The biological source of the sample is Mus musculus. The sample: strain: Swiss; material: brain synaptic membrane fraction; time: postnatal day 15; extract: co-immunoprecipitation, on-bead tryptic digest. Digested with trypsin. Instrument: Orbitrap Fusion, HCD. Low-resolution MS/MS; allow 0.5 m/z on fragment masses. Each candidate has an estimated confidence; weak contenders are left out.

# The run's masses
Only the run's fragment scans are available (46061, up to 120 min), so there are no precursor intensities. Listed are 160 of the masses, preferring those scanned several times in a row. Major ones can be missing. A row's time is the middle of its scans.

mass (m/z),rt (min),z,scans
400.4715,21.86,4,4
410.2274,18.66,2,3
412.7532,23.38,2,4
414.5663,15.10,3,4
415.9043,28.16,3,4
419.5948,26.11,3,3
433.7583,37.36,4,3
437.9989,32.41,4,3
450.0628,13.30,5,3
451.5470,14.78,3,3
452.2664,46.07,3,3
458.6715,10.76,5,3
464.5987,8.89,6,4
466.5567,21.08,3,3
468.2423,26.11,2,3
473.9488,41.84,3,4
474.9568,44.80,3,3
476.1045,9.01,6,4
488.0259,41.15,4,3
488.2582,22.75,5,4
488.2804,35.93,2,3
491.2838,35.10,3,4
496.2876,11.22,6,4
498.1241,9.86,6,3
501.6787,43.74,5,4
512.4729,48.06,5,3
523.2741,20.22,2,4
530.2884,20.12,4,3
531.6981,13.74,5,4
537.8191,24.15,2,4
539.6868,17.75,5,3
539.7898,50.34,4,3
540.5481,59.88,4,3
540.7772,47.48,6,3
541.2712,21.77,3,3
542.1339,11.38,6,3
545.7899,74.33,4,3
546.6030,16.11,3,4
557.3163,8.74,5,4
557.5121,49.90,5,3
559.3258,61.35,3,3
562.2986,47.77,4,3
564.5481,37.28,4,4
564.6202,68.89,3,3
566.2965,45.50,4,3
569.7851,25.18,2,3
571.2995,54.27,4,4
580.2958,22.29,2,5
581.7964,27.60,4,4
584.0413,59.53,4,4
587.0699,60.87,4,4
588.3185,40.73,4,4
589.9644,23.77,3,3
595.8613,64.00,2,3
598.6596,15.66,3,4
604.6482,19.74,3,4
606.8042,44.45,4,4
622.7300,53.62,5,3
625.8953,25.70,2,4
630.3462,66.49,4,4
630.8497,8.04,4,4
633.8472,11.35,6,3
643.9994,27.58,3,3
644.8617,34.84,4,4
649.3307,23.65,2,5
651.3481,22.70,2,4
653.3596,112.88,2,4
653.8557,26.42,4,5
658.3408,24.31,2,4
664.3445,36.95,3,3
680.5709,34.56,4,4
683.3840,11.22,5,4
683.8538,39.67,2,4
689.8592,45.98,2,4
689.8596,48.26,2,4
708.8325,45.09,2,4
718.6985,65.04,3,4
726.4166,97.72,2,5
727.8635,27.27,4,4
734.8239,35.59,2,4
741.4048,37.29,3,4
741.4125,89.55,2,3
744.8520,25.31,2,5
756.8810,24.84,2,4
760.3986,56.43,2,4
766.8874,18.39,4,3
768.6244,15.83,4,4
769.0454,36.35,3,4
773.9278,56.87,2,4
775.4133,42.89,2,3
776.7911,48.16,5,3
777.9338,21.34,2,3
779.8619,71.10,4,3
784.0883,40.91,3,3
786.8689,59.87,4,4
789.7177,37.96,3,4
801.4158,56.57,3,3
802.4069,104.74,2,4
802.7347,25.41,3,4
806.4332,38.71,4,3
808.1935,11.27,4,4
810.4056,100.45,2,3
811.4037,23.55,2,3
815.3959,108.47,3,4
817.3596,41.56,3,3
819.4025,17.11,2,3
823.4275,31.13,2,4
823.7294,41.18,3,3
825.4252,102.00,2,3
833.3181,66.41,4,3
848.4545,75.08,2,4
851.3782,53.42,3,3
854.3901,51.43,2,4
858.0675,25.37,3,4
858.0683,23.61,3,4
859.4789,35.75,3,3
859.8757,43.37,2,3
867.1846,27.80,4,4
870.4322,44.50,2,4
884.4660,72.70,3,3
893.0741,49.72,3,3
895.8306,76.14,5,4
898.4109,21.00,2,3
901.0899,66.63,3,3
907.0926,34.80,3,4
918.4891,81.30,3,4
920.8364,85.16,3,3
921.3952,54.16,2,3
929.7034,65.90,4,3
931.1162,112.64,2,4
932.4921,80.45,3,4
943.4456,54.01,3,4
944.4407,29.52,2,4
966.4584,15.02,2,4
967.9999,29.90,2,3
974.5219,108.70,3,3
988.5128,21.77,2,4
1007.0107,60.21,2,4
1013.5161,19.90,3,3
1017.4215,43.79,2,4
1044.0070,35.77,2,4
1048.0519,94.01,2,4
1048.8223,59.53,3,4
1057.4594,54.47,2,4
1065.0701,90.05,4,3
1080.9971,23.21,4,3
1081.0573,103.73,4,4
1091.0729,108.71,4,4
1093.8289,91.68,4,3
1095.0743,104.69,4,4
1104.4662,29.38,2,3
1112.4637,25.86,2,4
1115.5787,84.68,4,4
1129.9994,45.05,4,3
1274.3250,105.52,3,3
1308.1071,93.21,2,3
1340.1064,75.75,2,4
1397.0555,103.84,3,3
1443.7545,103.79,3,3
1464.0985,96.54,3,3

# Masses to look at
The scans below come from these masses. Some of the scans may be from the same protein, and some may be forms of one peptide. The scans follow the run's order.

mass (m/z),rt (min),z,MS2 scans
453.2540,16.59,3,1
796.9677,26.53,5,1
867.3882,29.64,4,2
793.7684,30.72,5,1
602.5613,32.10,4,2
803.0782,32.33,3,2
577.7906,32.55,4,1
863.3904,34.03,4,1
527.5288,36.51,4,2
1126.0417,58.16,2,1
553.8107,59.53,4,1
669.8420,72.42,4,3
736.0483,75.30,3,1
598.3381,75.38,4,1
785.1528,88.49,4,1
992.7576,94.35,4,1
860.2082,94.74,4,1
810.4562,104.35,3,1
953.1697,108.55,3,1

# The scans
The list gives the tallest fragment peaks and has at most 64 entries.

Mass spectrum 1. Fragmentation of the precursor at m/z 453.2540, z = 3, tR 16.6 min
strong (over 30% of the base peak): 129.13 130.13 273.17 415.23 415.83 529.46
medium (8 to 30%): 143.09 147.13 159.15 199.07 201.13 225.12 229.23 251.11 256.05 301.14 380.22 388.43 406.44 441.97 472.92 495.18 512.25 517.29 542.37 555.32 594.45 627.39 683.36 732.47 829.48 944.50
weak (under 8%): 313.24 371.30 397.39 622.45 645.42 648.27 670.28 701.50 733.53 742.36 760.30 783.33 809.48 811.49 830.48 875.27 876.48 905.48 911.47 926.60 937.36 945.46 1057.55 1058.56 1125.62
Peptide: NWLDPSKEIKK
Confidence: very high
Ion assignments:
129.13 y1-H2O
147.13 y1
159.15 W immonium
273.17 a2
301.14 b2
371.30 y3-NH3
388.43 y3
406.44 y7-H2O++
415.23 y7++
472.92 y8++
512.25 b4-NH3
517.29 y4
529.46 y9++
542.37 b9++
622.45 y10++
627.39 y5-H2O
645.42 y5
732.47 y6
733.53 y6 13C
811.49 y7-H2O
829.48 y7
830.48 y7 13C
926.60 y8-H2O
944.50 y8
945.46 y8 13C
1057.55 y9
1058.56 y9 13C

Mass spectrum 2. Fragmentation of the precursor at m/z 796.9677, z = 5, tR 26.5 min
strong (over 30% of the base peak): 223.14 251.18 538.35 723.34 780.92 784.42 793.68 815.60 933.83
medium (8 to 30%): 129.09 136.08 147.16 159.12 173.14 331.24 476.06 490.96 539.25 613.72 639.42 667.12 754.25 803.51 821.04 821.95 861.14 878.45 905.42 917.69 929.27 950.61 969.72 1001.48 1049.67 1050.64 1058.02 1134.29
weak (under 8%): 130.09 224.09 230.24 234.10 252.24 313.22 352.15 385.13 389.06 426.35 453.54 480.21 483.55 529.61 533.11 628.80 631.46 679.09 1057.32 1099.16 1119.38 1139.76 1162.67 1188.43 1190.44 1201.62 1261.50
Peptide: HLTQQDTRPAEQSLDM[+15.9949]DDKDYSEADGLSERTTPSK
Confidence: very high
Ion assignments:
129.09 y1-H2O
136.08 Y immonium
147.16 y1
223.14 a2
234.10 y2
251.18 b2
313.22 y3-H2O
331.24 y3
352.15 b3
453.54 y8++
480.21 b4
490.96 b8++
533.11 y5
538.35 y10++
628.80 y17+++
631.46 y12++
639.42 b11++
667.12 y18+++
723.34 b6
793.68 precursor-H2O^5
803.51 b14++
821.04 y15++
861.14 b15++
878.45 y16++
905.42 y8
969.72 b25+++
1001.48 y9-NH3 or y27+++
1049.67 b18++
1188.43 y21++
1190.44 y11
1261.50 y12

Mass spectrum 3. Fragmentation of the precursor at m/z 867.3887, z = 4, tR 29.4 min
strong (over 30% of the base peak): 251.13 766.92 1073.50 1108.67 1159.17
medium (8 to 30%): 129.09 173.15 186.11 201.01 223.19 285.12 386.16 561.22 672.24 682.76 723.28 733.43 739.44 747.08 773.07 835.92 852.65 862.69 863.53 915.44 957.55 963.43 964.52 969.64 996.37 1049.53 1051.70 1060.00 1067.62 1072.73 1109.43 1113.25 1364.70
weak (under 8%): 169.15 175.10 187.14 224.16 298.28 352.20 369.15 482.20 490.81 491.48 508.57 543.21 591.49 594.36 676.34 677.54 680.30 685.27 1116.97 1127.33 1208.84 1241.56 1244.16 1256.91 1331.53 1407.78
Relative to scan 2, the neutral mass is about 514.28 Da lighter. Shared peaks include that scan's b2, b3, b6, b8++ and b25+++. Moved by the same mass: scan 2's y11 to 676.34 (y6 here).
Peptide: HLTQQDTRPAEQSLDM[+15.9949]DDKDYSEADGLSER
Confidence: high
Ion assignments:
175.10 y1
223.19 a2
251.13 b2
352.20 b3
482.20 y9++
490.81 b8++
543.21 y5-H2O
561.22 y5
676.34 y6
685.27 y12++
723.28 b6
747.08 b13++ or y7
915.44 y24+++
963.43 y9
969.64 b25+++
1049.53 b18++ or a9
1241.56 y11

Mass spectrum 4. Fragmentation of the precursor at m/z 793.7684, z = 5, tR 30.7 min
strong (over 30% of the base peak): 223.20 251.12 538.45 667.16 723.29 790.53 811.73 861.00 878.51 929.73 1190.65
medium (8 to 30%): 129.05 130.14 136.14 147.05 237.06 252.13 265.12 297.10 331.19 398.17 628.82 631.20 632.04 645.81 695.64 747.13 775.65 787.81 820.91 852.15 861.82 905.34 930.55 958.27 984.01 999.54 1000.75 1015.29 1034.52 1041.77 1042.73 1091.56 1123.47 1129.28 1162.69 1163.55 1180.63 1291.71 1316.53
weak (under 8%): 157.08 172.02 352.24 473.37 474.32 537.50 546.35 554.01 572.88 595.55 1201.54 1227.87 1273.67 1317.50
Against scan 2, this peptide measures about 16.00 Da lighter. The peaks in common include scan 2's y8, y10++, y11, y12++, y15++, y16++, y17+++ and y18+++. Shifted by that mass, divided by the ion's charge: that scan's y21++ to 1180.63.
Peptide: HLTQQDTRPAEQSLDMDDKDYSEADGLSERTTPSK
Confidence: very high
Ion assignments:
129.05 y1-H2O
136.14 Y immonium
147.05 y1
223.20 a2
251.12 b2
331.19 y3
352.24 b3
538.45 y10++
628.82 y17+++
631.20 y12++
667.16 y18+++
723.29 b6
747.13 b13++
790.53 precursor-H2O^5
820.91 y15++
861.00 b15++
878.51 y16++
905.34 y8
984.01 b17++
1123.47 y20++
1180.63 y21++
1190.65 y11
1273.67 b34+++

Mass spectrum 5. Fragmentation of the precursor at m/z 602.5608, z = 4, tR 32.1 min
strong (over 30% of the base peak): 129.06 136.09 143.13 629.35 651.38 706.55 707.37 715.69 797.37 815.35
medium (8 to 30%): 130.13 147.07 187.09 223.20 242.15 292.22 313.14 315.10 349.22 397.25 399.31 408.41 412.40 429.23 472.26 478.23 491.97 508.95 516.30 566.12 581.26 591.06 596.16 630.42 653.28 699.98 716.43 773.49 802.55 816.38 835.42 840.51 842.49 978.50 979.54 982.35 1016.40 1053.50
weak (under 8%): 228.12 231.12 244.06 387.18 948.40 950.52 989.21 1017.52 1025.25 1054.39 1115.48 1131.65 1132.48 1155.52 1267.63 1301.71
Peptide: TERLEVSYQGLDTENQRLQK
Confidence: very high
Ion assignments:
129.06 y1-H2O
136.09 Y immonium
147.07 y1
231.12 b2
315.10 b5++
387.18 b3
408.41 b7++
472.26 a4
508.95 y8++
629.35 b5
651.38 y11++
706.55 y12-H2O++
715.69 y12++
797.37 y13++ or b7-H2O
802.55 b14-H2O++
815.35 b7
816.38 b7 13C
840.51 y14++
950.52 a8
978.50 b8
979.54 b8 13C
1016.40 y8
1017.52 y8 13C
1131.65 y9
1132.48 y9 13C
1301.71 y11

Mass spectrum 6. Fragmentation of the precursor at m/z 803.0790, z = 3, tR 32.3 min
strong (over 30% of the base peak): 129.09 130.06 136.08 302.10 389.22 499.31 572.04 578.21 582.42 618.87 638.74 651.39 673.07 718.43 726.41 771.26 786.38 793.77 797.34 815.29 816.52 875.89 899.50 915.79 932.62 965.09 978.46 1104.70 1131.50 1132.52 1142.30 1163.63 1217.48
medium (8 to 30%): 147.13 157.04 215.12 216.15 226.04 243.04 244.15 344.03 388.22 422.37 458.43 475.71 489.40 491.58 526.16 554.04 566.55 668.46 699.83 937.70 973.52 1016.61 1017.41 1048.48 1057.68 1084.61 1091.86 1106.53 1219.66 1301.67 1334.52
The same neutral mass as scan 5, at another charge and at about the same time. Shared peaks include scan 5's b7, b8, y1, y8, y9, y11 and y11++.
Peptide: TERLEVSYQGLDTENQRLQK
Confidence: very high
Ion assignments:
129.09 y1-H2O
136.08 Y immonium
147.13 y1
388.22 y3
458.43 y7++
554.04 b9++
566.55 y9++
582.42 b10++
638.74 b11++
651.39 y11++
726.41 y18+++
786.38 y6
815.29 b7
932.62 b16++
978.46 b8
1016.61 y8
1106.53 b9
1131.50 y9
1132.52 y9 13C
1163.63 b10
1301.67 y11

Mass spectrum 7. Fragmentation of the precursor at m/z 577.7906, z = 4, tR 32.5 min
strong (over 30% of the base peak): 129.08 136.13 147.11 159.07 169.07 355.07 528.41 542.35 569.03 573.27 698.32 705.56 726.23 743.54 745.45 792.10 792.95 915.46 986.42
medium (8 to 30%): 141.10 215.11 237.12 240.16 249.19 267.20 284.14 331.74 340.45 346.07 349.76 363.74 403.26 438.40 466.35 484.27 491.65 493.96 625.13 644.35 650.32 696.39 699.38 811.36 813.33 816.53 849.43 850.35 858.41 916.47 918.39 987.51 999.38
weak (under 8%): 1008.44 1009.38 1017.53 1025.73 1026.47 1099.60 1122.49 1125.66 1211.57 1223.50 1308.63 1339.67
Peptide: TYRGM[+15.9949]TPGEAEIHFLENAKK
Confidence: very high
Ion assignments:
129.08 y1-H2O
136.13 Y immonium
147.11 y1
237.12 a2
346.07 y3
363.74 b6++
403.26 b3-H2O or b7-H2O++
493.96 y8++
528.41 y14+++
573.27 precursor-H2O++++
625.13 b5
650.32 y11++
726.23 b6
743.54 y13++
792.10 y14++
849.43 y7
850.35 y7 13C
986.42 y8
987.51 y8 13C
1008.44 b18-H2O++
1017.53 b18++
1099.60 y9
1211.57 y10-NH3

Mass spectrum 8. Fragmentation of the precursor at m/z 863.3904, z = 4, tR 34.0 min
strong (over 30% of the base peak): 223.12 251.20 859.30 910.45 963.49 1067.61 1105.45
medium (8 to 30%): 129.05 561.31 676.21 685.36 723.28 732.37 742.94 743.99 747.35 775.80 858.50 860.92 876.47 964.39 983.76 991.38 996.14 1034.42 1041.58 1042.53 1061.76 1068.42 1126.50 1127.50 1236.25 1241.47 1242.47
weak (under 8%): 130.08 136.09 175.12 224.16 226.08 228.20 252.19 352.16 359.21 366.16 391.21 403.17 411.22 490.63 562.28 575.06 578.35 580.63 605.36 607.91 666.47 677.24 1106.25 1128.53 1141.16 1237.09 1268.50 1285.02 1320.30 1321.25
Against scan 3, the neutral mass is about 15.99 Da lighter. The peaks in common include scan 3's b3, b6, y1, y5, y6, y9, y11 and y12++. Moved by the same mass, divided by the ion's charge: scan 3's y24+++ to 910.45.
Peptide: HLTQQDTRPAEQSLDMDDKDYSEADGLSER
Confidence: very high
Ion assignments:
136.09 Y immonium
175.12 y1
223.12 a2
251.20 b2
352.16 b3
391.21 y3
561.31 y5
562.28 y5 13C
575.06 b10++
676.21 y6
685.36 y12++
723.28 b6
742.94 y13++
747.35 y7
775.80 b20+++
860.92 b15++
876.47 y8
910.45 y24+++
963.49 y9
964.39 y9 13C
991.38 y26+++
1041.58 b18++
1067.61 y28+++
1105.45 b19++ or y29+++
1126.50 y10
1127.50 y10 13C
1236.25 y22++
1241.47 y11
1242.47 y11 13C

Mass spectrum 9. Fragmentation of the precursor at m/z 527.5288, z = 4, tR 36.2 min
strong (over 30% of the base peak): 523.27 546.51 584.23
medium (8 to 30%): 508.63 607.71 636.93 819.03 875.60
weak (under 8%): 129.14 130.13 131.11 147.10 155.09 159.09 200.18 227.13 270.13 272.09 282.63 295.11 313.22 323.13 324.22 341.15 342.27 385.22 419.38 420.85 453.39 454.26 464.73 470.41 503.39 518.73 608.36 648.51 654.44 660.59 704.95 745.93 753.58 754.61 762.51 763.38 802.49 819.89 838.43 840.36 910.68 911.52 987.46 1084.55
Peptide: QASALIDRPAPFFERSSSK
Confidence: very high
Ion assignments:
129.14 y1-H2O
147.10 y1
200.18 b2
270.13 b3-NH3
341.15 b4-NH3
470.41 y12+++
503.39 b10-H2O++
508.63 y13+++
523.27 precursor-H2O++++
546.51 y14+++
584.23 b6 or y15+++
607.71 y16+++
636.93 y17+++
660.59 y18+++
704.95 y12++
762.51 y13++
819.03 y14++
840.36 y7
875.60 y15++
1084.55 y9

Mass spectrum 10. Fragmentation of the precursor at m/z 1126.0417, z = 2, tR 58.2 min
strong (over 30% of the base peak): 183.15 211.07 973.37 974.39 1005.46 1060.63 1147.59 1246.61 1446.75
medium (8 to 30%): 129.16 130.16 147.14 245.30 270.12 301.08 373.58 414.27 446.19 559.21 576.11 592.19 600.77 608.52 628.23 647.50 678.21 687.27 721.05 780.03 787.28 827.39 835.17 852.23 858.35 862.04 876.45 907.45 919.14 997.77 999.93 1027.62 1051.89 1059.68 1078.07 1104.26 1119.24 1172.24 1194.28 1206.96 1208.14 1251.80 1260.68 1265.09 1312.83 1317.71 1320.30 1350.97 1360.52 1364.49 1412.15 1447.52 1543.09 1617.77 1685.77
Peptide: VFSGGEDLEAVSSPPTSESLSR
Confidence: high
Ion assignments:
559.21 b6-H2O
678.21 y6
787.28 b8-H2O
876.45 y8
973.37 y9
974.39 y9 13C
1005.46 b10
1060.63 y10
1147.59 y11
1246.61 y12
1260.68 b13-H2O
1317.71 y13
1446.75 y14

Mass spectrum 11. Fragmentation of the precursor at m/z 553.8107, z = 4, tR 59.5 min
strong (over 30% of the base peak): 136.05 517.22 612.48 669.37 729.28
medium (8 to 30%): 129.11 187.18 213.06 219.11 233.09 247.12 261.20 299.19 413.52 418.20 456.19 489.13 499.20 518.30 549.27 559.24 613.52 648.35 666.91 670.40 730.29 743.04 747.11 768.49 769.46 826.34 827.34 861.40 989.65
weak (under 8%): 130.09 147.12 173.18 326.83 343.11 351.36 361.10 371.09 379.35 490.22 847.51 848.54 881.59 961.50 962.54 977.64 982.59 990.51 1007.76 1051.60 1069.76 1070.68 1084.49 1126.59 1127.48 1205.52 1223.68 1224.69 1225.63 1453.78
Peptide: RFNVPDPYPGSTLVGLPRVK
Confidence: very high
Ion assignments:
129.11 a1 or y1-H2O
136.05 Y immonium
147.12 y1
413.52 b7++
418.20 b3
499.20 y4 or b4-H2O
517.22 b4
518.30 b4 13C
549.27 precursor-H2O++++
612.48 y12++ or y5
669.37 y6
670.40 y6 13C
729.28 b6
730.29 b6 13C
768.49 y7
769.46 y7 13C
826.34 b7
827.34 b7 13C
881.59 y8
961.50 a8
982.59 y9
1069.76 y10
1070.68 y10 13C
1126.59 y11
1127.48 y11 13C
1223.68 y12
1224.69 y12 13C

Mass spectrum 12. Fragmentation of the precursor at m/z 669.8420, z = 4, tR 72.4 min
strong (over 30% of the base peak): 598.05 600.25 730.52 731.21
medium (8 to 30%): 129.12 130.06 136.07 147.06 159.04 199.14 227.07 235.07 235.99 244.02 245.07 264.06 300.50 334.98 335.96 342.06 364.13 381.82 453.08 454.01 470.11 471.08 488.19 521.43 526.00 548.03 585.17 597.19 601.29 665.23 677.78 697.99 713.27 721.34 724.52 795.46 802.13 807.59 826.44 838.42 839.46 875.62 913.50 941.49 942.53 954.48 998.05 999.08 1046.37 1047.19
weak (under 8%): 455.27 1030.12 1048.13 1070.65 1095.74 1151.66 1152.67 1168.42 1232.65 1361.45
Peptide: QDDEPPSSAFIKEYKDIIPNIEK
Confidence: very high
Ion assignments:
129.12 y1-H2O
136.07 Y immonium
147.06 y1
227.07 b2-NH3
244.02 b2
342.06 b3-NH3
470.11 b4-H2O
488.19 b4
585.17 b5
600.25 y5
601.29 y5 13C
713.27 y6
730.52 y19+++
802.13 y13++
826.44 y7
875.62 y14++
941.49 y8
942.53 y8 13C
954.48 y16++
998.05 y17++
1030.12 b18-H2O++
1046.37 y18++ or a10
1232.65 y10
1361.45 y11

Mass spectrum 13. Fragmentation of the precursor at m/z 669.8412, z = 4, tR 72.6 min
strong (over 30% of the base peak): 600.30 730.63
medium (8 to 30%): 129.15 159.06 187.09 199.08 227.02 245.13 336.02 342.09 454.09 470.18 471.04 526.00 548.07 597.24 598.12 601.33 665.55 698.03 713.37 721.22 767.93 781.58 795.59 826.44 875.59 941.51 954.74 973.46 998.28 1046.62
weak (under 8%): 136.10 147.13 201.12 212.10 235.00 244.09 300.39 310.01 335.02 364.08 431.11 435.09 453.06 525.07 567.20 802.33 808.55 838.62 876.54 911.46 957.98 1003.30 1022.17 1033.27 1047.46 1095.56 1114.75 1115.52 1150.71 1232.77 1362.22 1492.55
Same precursor as scan 12 and at about the same time. The peaks in common include that scan's y6, y7, y8, y10, y14++, y16++, y17++ and y19+++.
Peptide: QDDEPPSSAFIKEYKDIIPNIEK
Confidence: very high
Ion assignments:
129.15 y1-H2O
136.10 Y immonium
147.13 y1
227.02 b2-NH3
244.09 b2
342.09 b3-NH3
470.18 b4-H2O
567.20 b5-H2O
600.30 y5
601.33 y5 13C
665.55 precursor-H2O++++
698.03 y18+++
713.37 y6
730.63 y19+++
808.55 y7-H2O
826.44 y7
875.59 y14++
911.46 y15++
941.51 y8
954.74 y16++
973.46 b17-H2O++
998.28 y17++
1046.62 y18++
1095.56 y19++
1150.71 y20-H2O++
1232.77 y10

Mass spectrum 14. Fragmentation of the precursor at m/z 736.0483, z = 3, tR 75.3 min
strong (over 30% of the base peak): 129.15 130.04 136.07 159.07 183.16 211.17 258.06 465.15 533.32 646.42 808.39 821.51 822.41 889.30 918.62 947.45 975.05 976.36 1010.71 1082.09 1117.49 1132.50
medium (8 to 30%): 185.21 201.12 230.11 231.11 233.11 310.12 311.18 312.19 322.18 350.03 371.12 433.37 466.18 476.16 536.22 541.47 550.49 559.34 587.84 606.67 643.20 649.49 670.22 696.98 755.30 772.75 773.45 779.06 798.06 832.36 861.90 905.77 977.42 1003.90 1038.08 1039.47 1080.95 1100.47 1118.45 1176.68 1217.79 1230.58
Peptide: WAILQRDFSISGGELGPTMK
Confidence: very high
Ion assignments:
129.15 y1-H2O
159.07 W immonium
230.11 a2
258.06 b2
371.12 b3
476.16 y4
533.32 y5
559.34 b9++
646.42 y6
798.06 y15++
832.36 y8
861.90 y16++
889.30 y9
918.62 y17++
975.05 y18++
976.36 y10
977.42 y10 13C
1010.71 y19++
1100.47 b9-NH3
1117.49 b9
1118.45 b9 13C
1176.68 y12
1230.58 b10

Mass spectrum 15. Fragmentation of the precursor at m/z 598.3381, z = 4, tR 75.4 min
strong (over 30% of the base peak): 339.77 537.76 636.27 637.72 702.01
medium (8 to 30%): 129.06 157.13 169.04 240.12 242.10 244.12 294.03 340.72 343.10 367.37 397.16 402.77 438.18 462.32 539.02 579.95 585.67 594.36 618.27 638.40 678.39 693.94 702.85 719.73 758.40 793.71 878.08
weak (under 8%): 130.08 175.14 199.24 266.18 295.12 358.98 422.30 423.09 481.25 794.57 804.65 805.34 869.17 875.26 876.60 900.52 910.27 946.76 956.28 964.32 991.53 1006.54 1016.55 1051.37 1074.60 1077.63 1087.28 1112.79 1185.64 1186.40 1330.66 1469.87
Peptide: QDVPPVPAALQSLPALDPRLHR
Confidence: very high
Ion assignments:
157.13 y1-H2O
175.14 y1
244.12 b2
339.77 y5++
343.10 b3
367.37 b7++
397.16 y6++
402.77 b8++
422.30 b4-H2O
423.09 b4-NH3
438.18 b9++
537.76 y9++
579.95 y16-H2O+++ or y16-NH3+++
585.67 y16+++
618.27 b6-H2O
636.27 b6
637.72 y11++
678.39 y5
702.01 y12++
758.40 y13++
793.71 y14++
869.17 y16-H2O++
878.08 y16++
1074.60 y9

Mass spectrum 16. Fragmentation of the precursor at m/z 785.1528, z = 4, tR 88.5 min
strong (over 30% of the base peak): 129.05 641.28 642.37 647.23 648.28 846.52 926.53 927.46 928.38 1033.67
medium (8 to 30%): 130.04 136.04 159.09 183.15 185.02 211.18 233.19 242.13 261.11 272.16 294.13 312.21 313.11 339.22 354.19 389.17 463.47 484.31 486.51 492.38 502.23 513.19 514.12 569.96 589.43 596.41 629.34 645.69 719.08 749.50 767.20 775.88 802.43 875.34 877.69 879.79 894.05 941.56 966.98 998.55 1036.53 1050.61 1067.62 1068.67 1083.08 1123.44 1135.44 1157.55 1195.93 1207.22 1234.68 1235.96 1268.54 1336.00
Peptide: AGPLAGGVTTFVALYDYESRTETDLSFKK isolated at M+1
Confidence: high
Ion assignments:
129.05 b2
136.04 Y immonium
339.22 b4
484.31 y8++
492.38 y4-NH3
802.43 y13++
941.56 y15++
1033.67 y17++
1050.61 y9-H2O
1083.08 y18++
1207.22 y20++
1336.00 y23++

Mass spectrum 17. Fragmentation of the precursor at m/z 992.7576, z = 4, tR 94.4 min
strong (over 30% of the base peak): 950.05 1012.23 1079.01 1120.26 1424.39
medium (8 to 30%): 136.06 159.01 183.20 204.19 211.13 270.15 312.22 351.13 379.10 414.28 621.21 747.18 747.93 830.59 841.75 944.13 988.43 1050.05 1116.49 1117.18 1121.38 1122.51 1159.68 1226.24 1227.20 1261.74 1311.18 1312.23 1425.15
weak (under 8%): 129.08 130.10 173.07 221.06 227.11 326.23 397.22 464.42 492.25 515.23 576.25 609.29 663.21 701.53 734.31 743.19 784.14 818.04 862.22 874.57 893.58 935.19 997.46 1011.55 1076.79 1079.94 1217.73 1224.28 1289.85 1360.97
Peptide: ASGYLELSNWPEVAPDPSVRNVEVIESAKEWTPLGK
Confidence: very high
Ion assignments:
129.08 y1-H2O
136.06 Y immonium
204.19 y2
351.13 y6++ or a4
379.10 b4
397.22 y4-NH3
414.28 y4
492.25 b5
621.21 b6
701.53 y6
734.31 b7
747.18 y20+++
818.04 y22+++
830.59 y7
841.75 y23+++
874.57 y24+++
935.19 b9
950.05 y26+++
988.43 precursor-H2O++++
1011.55 y9-H2O
1012.23 y27+++
1050.05 y28+++
1079.01 y29+++
1116.49 y10
1120.26 y20++
1159.68 y31+++
1226.24 y22++
1261.74 y23++
1311.18 y24++
1424.39 y26++

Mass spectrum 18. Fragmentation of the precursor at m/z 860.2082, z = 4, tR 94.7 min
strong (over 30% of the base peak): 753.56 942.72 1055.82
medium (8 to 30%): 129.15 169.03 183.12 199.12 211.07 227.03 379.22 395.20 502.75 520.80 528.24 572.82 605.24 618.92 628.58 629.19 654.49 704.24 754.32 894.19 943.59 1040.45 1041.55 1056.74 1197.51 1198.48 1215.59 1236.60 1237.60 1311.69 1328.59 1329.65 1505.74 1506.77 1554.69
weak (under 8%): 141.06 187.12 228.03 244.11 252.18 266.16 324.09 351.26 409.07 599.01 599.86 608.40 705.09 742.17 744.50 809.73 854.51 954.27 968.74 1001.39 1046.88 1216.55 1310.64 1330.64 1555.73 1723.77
Peptide: DKYSVFNFLTLPEPAPLPTAPVPSEKAPQQR
Confidence: very high
Ion assignments:
227.03 b2-NH3
244.11 b2
379.22 a3
520.80 y9++
528.24 y4
572.82 y16+++
608.40 b10++
618.92 y11++
628.58 y18+++
654.49 y12++
704.24 y20+++ or b12-H2O++
753.56 y14++
854.51 b7
894.19 y17++
942.72 y18++
1001.39 b8
1040.45 y9
1041.55 y9 13C
1055.82 y20++
1197.51 b10-H2O
1198.48 b10-NH3
1215.59 b10
1216.55 b10 13C
1236.60 y11
1237.60 y11 13C
1310.64 b11-H2O
1311.69 b11-NH3
1328.59 b11
1329.65 b11 13C
1505.74 y14
1506.77 y14 13C
1554.69 b13
1555.73 b13 13C

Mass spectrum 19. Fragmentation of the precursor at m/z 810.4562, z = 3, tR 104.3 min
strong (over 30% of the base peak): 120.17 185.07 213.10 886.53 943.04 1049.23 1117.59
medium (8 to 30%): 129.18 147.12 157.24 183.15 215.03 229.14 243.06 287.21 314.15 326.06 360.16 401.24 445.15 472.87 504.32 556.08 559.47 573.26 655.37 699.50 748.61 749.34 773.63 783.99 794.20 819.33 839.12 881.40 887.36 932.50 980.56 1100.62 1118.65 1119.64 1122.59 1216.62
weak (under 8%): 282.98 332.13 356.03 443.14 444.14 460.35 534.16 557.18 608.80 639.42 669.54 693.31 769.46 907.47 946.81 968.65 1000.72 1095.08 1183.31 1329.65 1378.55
Peptide: LAFPDLPESELVPLITRNYLK isolated at M+1
Confidence: very high
Ion assignments:
120.17 F immonium
147.12 y1
185.07 b2
243.06 y2-NH3
314.15 b3-H2O
332.13 b3
401.24 a4
444.14 y11+++
559.47 y9++
608.80 y10++
639.42 b6-H2O
693.31 y5
773.63 y13++
794.20 y6
886.53 y15++
907.47 y7
943.04 y16++
946.81 b17++
1000.72 y17++
1049.23 y18++
1100.62 y9-NH3
1117.59 y9
1118.65 y9 13C
1122.59 y19++
1216.62 y10
1329.65 y11

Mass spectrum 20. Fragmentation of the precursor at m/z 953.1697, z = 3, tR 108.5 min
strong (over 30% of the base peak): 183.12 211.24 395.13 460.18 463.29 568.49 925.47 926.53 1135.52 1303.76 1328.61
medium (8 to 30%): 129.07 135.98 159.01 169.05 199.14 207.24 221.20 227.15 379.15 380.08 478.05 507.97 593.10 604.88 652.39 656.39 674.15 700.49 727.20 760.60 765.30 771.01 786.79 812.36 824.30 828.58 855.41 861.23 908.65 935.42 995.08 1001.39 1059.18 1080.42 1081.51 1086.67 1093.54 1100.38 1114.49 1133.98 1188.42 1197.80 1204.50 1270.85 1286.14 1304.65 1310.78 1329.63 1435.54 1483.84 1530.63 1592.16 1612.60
Against scan 18, the neutral mass is about 580.32 Da lighter. Shared peaks include that scan's b8 and b11. Moved by the same mass, divided by the ion's charge: that scan's y9 to 460.18 (y4 here), y11 to 656.39 (y6 here), y14 to 925.47 (y9 here), y14++ to 463.29 (y9++ here), y18++ to 652.39 (y13++ here).
Peptide: DKYSVFNFLTLPEPAPLPTAPVPSEK
Confidence: high
Ion assignments:
129.07 y1-H2O
135.98 Y immonium
379.15 a3
460.18 y4
463.29 y9++
568.49 y11++
593.10 b5
652.39 y13++
656.39 y6
727.20 y7
765.30 y15++
925.47 y9
926.53 y9 13C
1001.39 b8
1114.49 b9
1135.52 y11
1303.76 y13
1304.65 y13 13C
1328.61 b11
1329.63 b11 13C

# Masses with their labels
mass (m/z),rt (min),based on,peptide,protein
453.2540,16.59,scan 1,NWLDPSKEIKK,Epb41l1
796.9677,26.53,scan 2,HLTQQDTRPAEQSLDM[+15.9949]DDKDYSEADGLSERTTPSK,Epb41l1
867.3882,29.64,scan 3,HLTQQDTRPAEQSLDM[+15.9949]DDKDYSEADGLSER,Epb41l1
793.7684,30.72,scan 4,HLTQQDTRPAEQSLDMDDKDYSEADGLSERTTPSK,Epb41l1
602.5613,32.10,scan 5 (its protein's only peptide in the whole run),TERLEVSYQGLDTENQRLQK,Ccdc88a (rests on one peptide)
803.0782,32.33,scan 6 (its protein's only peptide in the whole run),TERLEVSYQGLDTENQRLQK,Ccdc88a (rests on one peptide)
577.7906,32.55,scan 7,TYRGM[+15.9949]TPGEAEIHFLENAKK,Epb41l1
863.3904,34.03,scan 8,HLTQQDTRPAEQSLDMDDKDYSEADGLSER,Epb41l1
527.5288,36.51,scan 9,QASALIDRPAPFFERSSSK,Epb41l1
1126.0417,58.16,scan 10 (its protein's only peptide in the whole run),VFSGGEDLEAVSSPPTSESLSR,Rps6kc1 (rests on one peptide)
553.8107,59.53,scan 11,RFNVPDPYPGSTLVGLPRVK,Gpatch1
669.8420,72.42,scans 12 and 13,QDDEPPSSAFIKEYKDIIPNIEK,Mrps15
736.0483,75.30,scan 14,WAILQRDFSISGGELGPTMK,Acsbg1
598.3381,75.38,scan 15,QDVPPVPAALQSLPALDPRLHR,Zc3h4
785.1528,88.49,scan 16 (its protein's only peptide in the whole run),AGPLAGGVTTFVALYDYESRTETDLSFKK isolated at M+1,Src (rests on one peptide)
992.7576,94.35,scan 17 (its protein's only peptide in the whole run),ASGYLELSNWPEVAPDPSVRNVEVIESAKEWTPLGK,Ap3b1 (rests on one peptide)
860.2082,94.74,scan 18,DKYSVFNFLTLPEPAPLPTAPVPSEKAPQQR,Gpatch1
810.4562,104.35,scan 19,LAFPDLPESELVPLITRNYLK isolated at M+1,Adap2
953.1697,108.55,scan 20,DKYSVFNFLTLPEPAPLPTAPVPSEK,Gpatch1

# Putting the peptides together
- Scans 1, 2, 3, 4, 7, 8 and 9: 5 peptides of Band 4.1-like protein 1 (Epb41l1, Q9Z2H5). These scans cover residues 48-82, 150-160, 260-279 and 405-423 of its 879 residues.
- Scans 11, 18 and 20: 3 peptides of G patch domain-containing protein 1 (Gpatch1, Q9DBM1). These scans cover residues 622-641 and 643-673 of its 930 residues.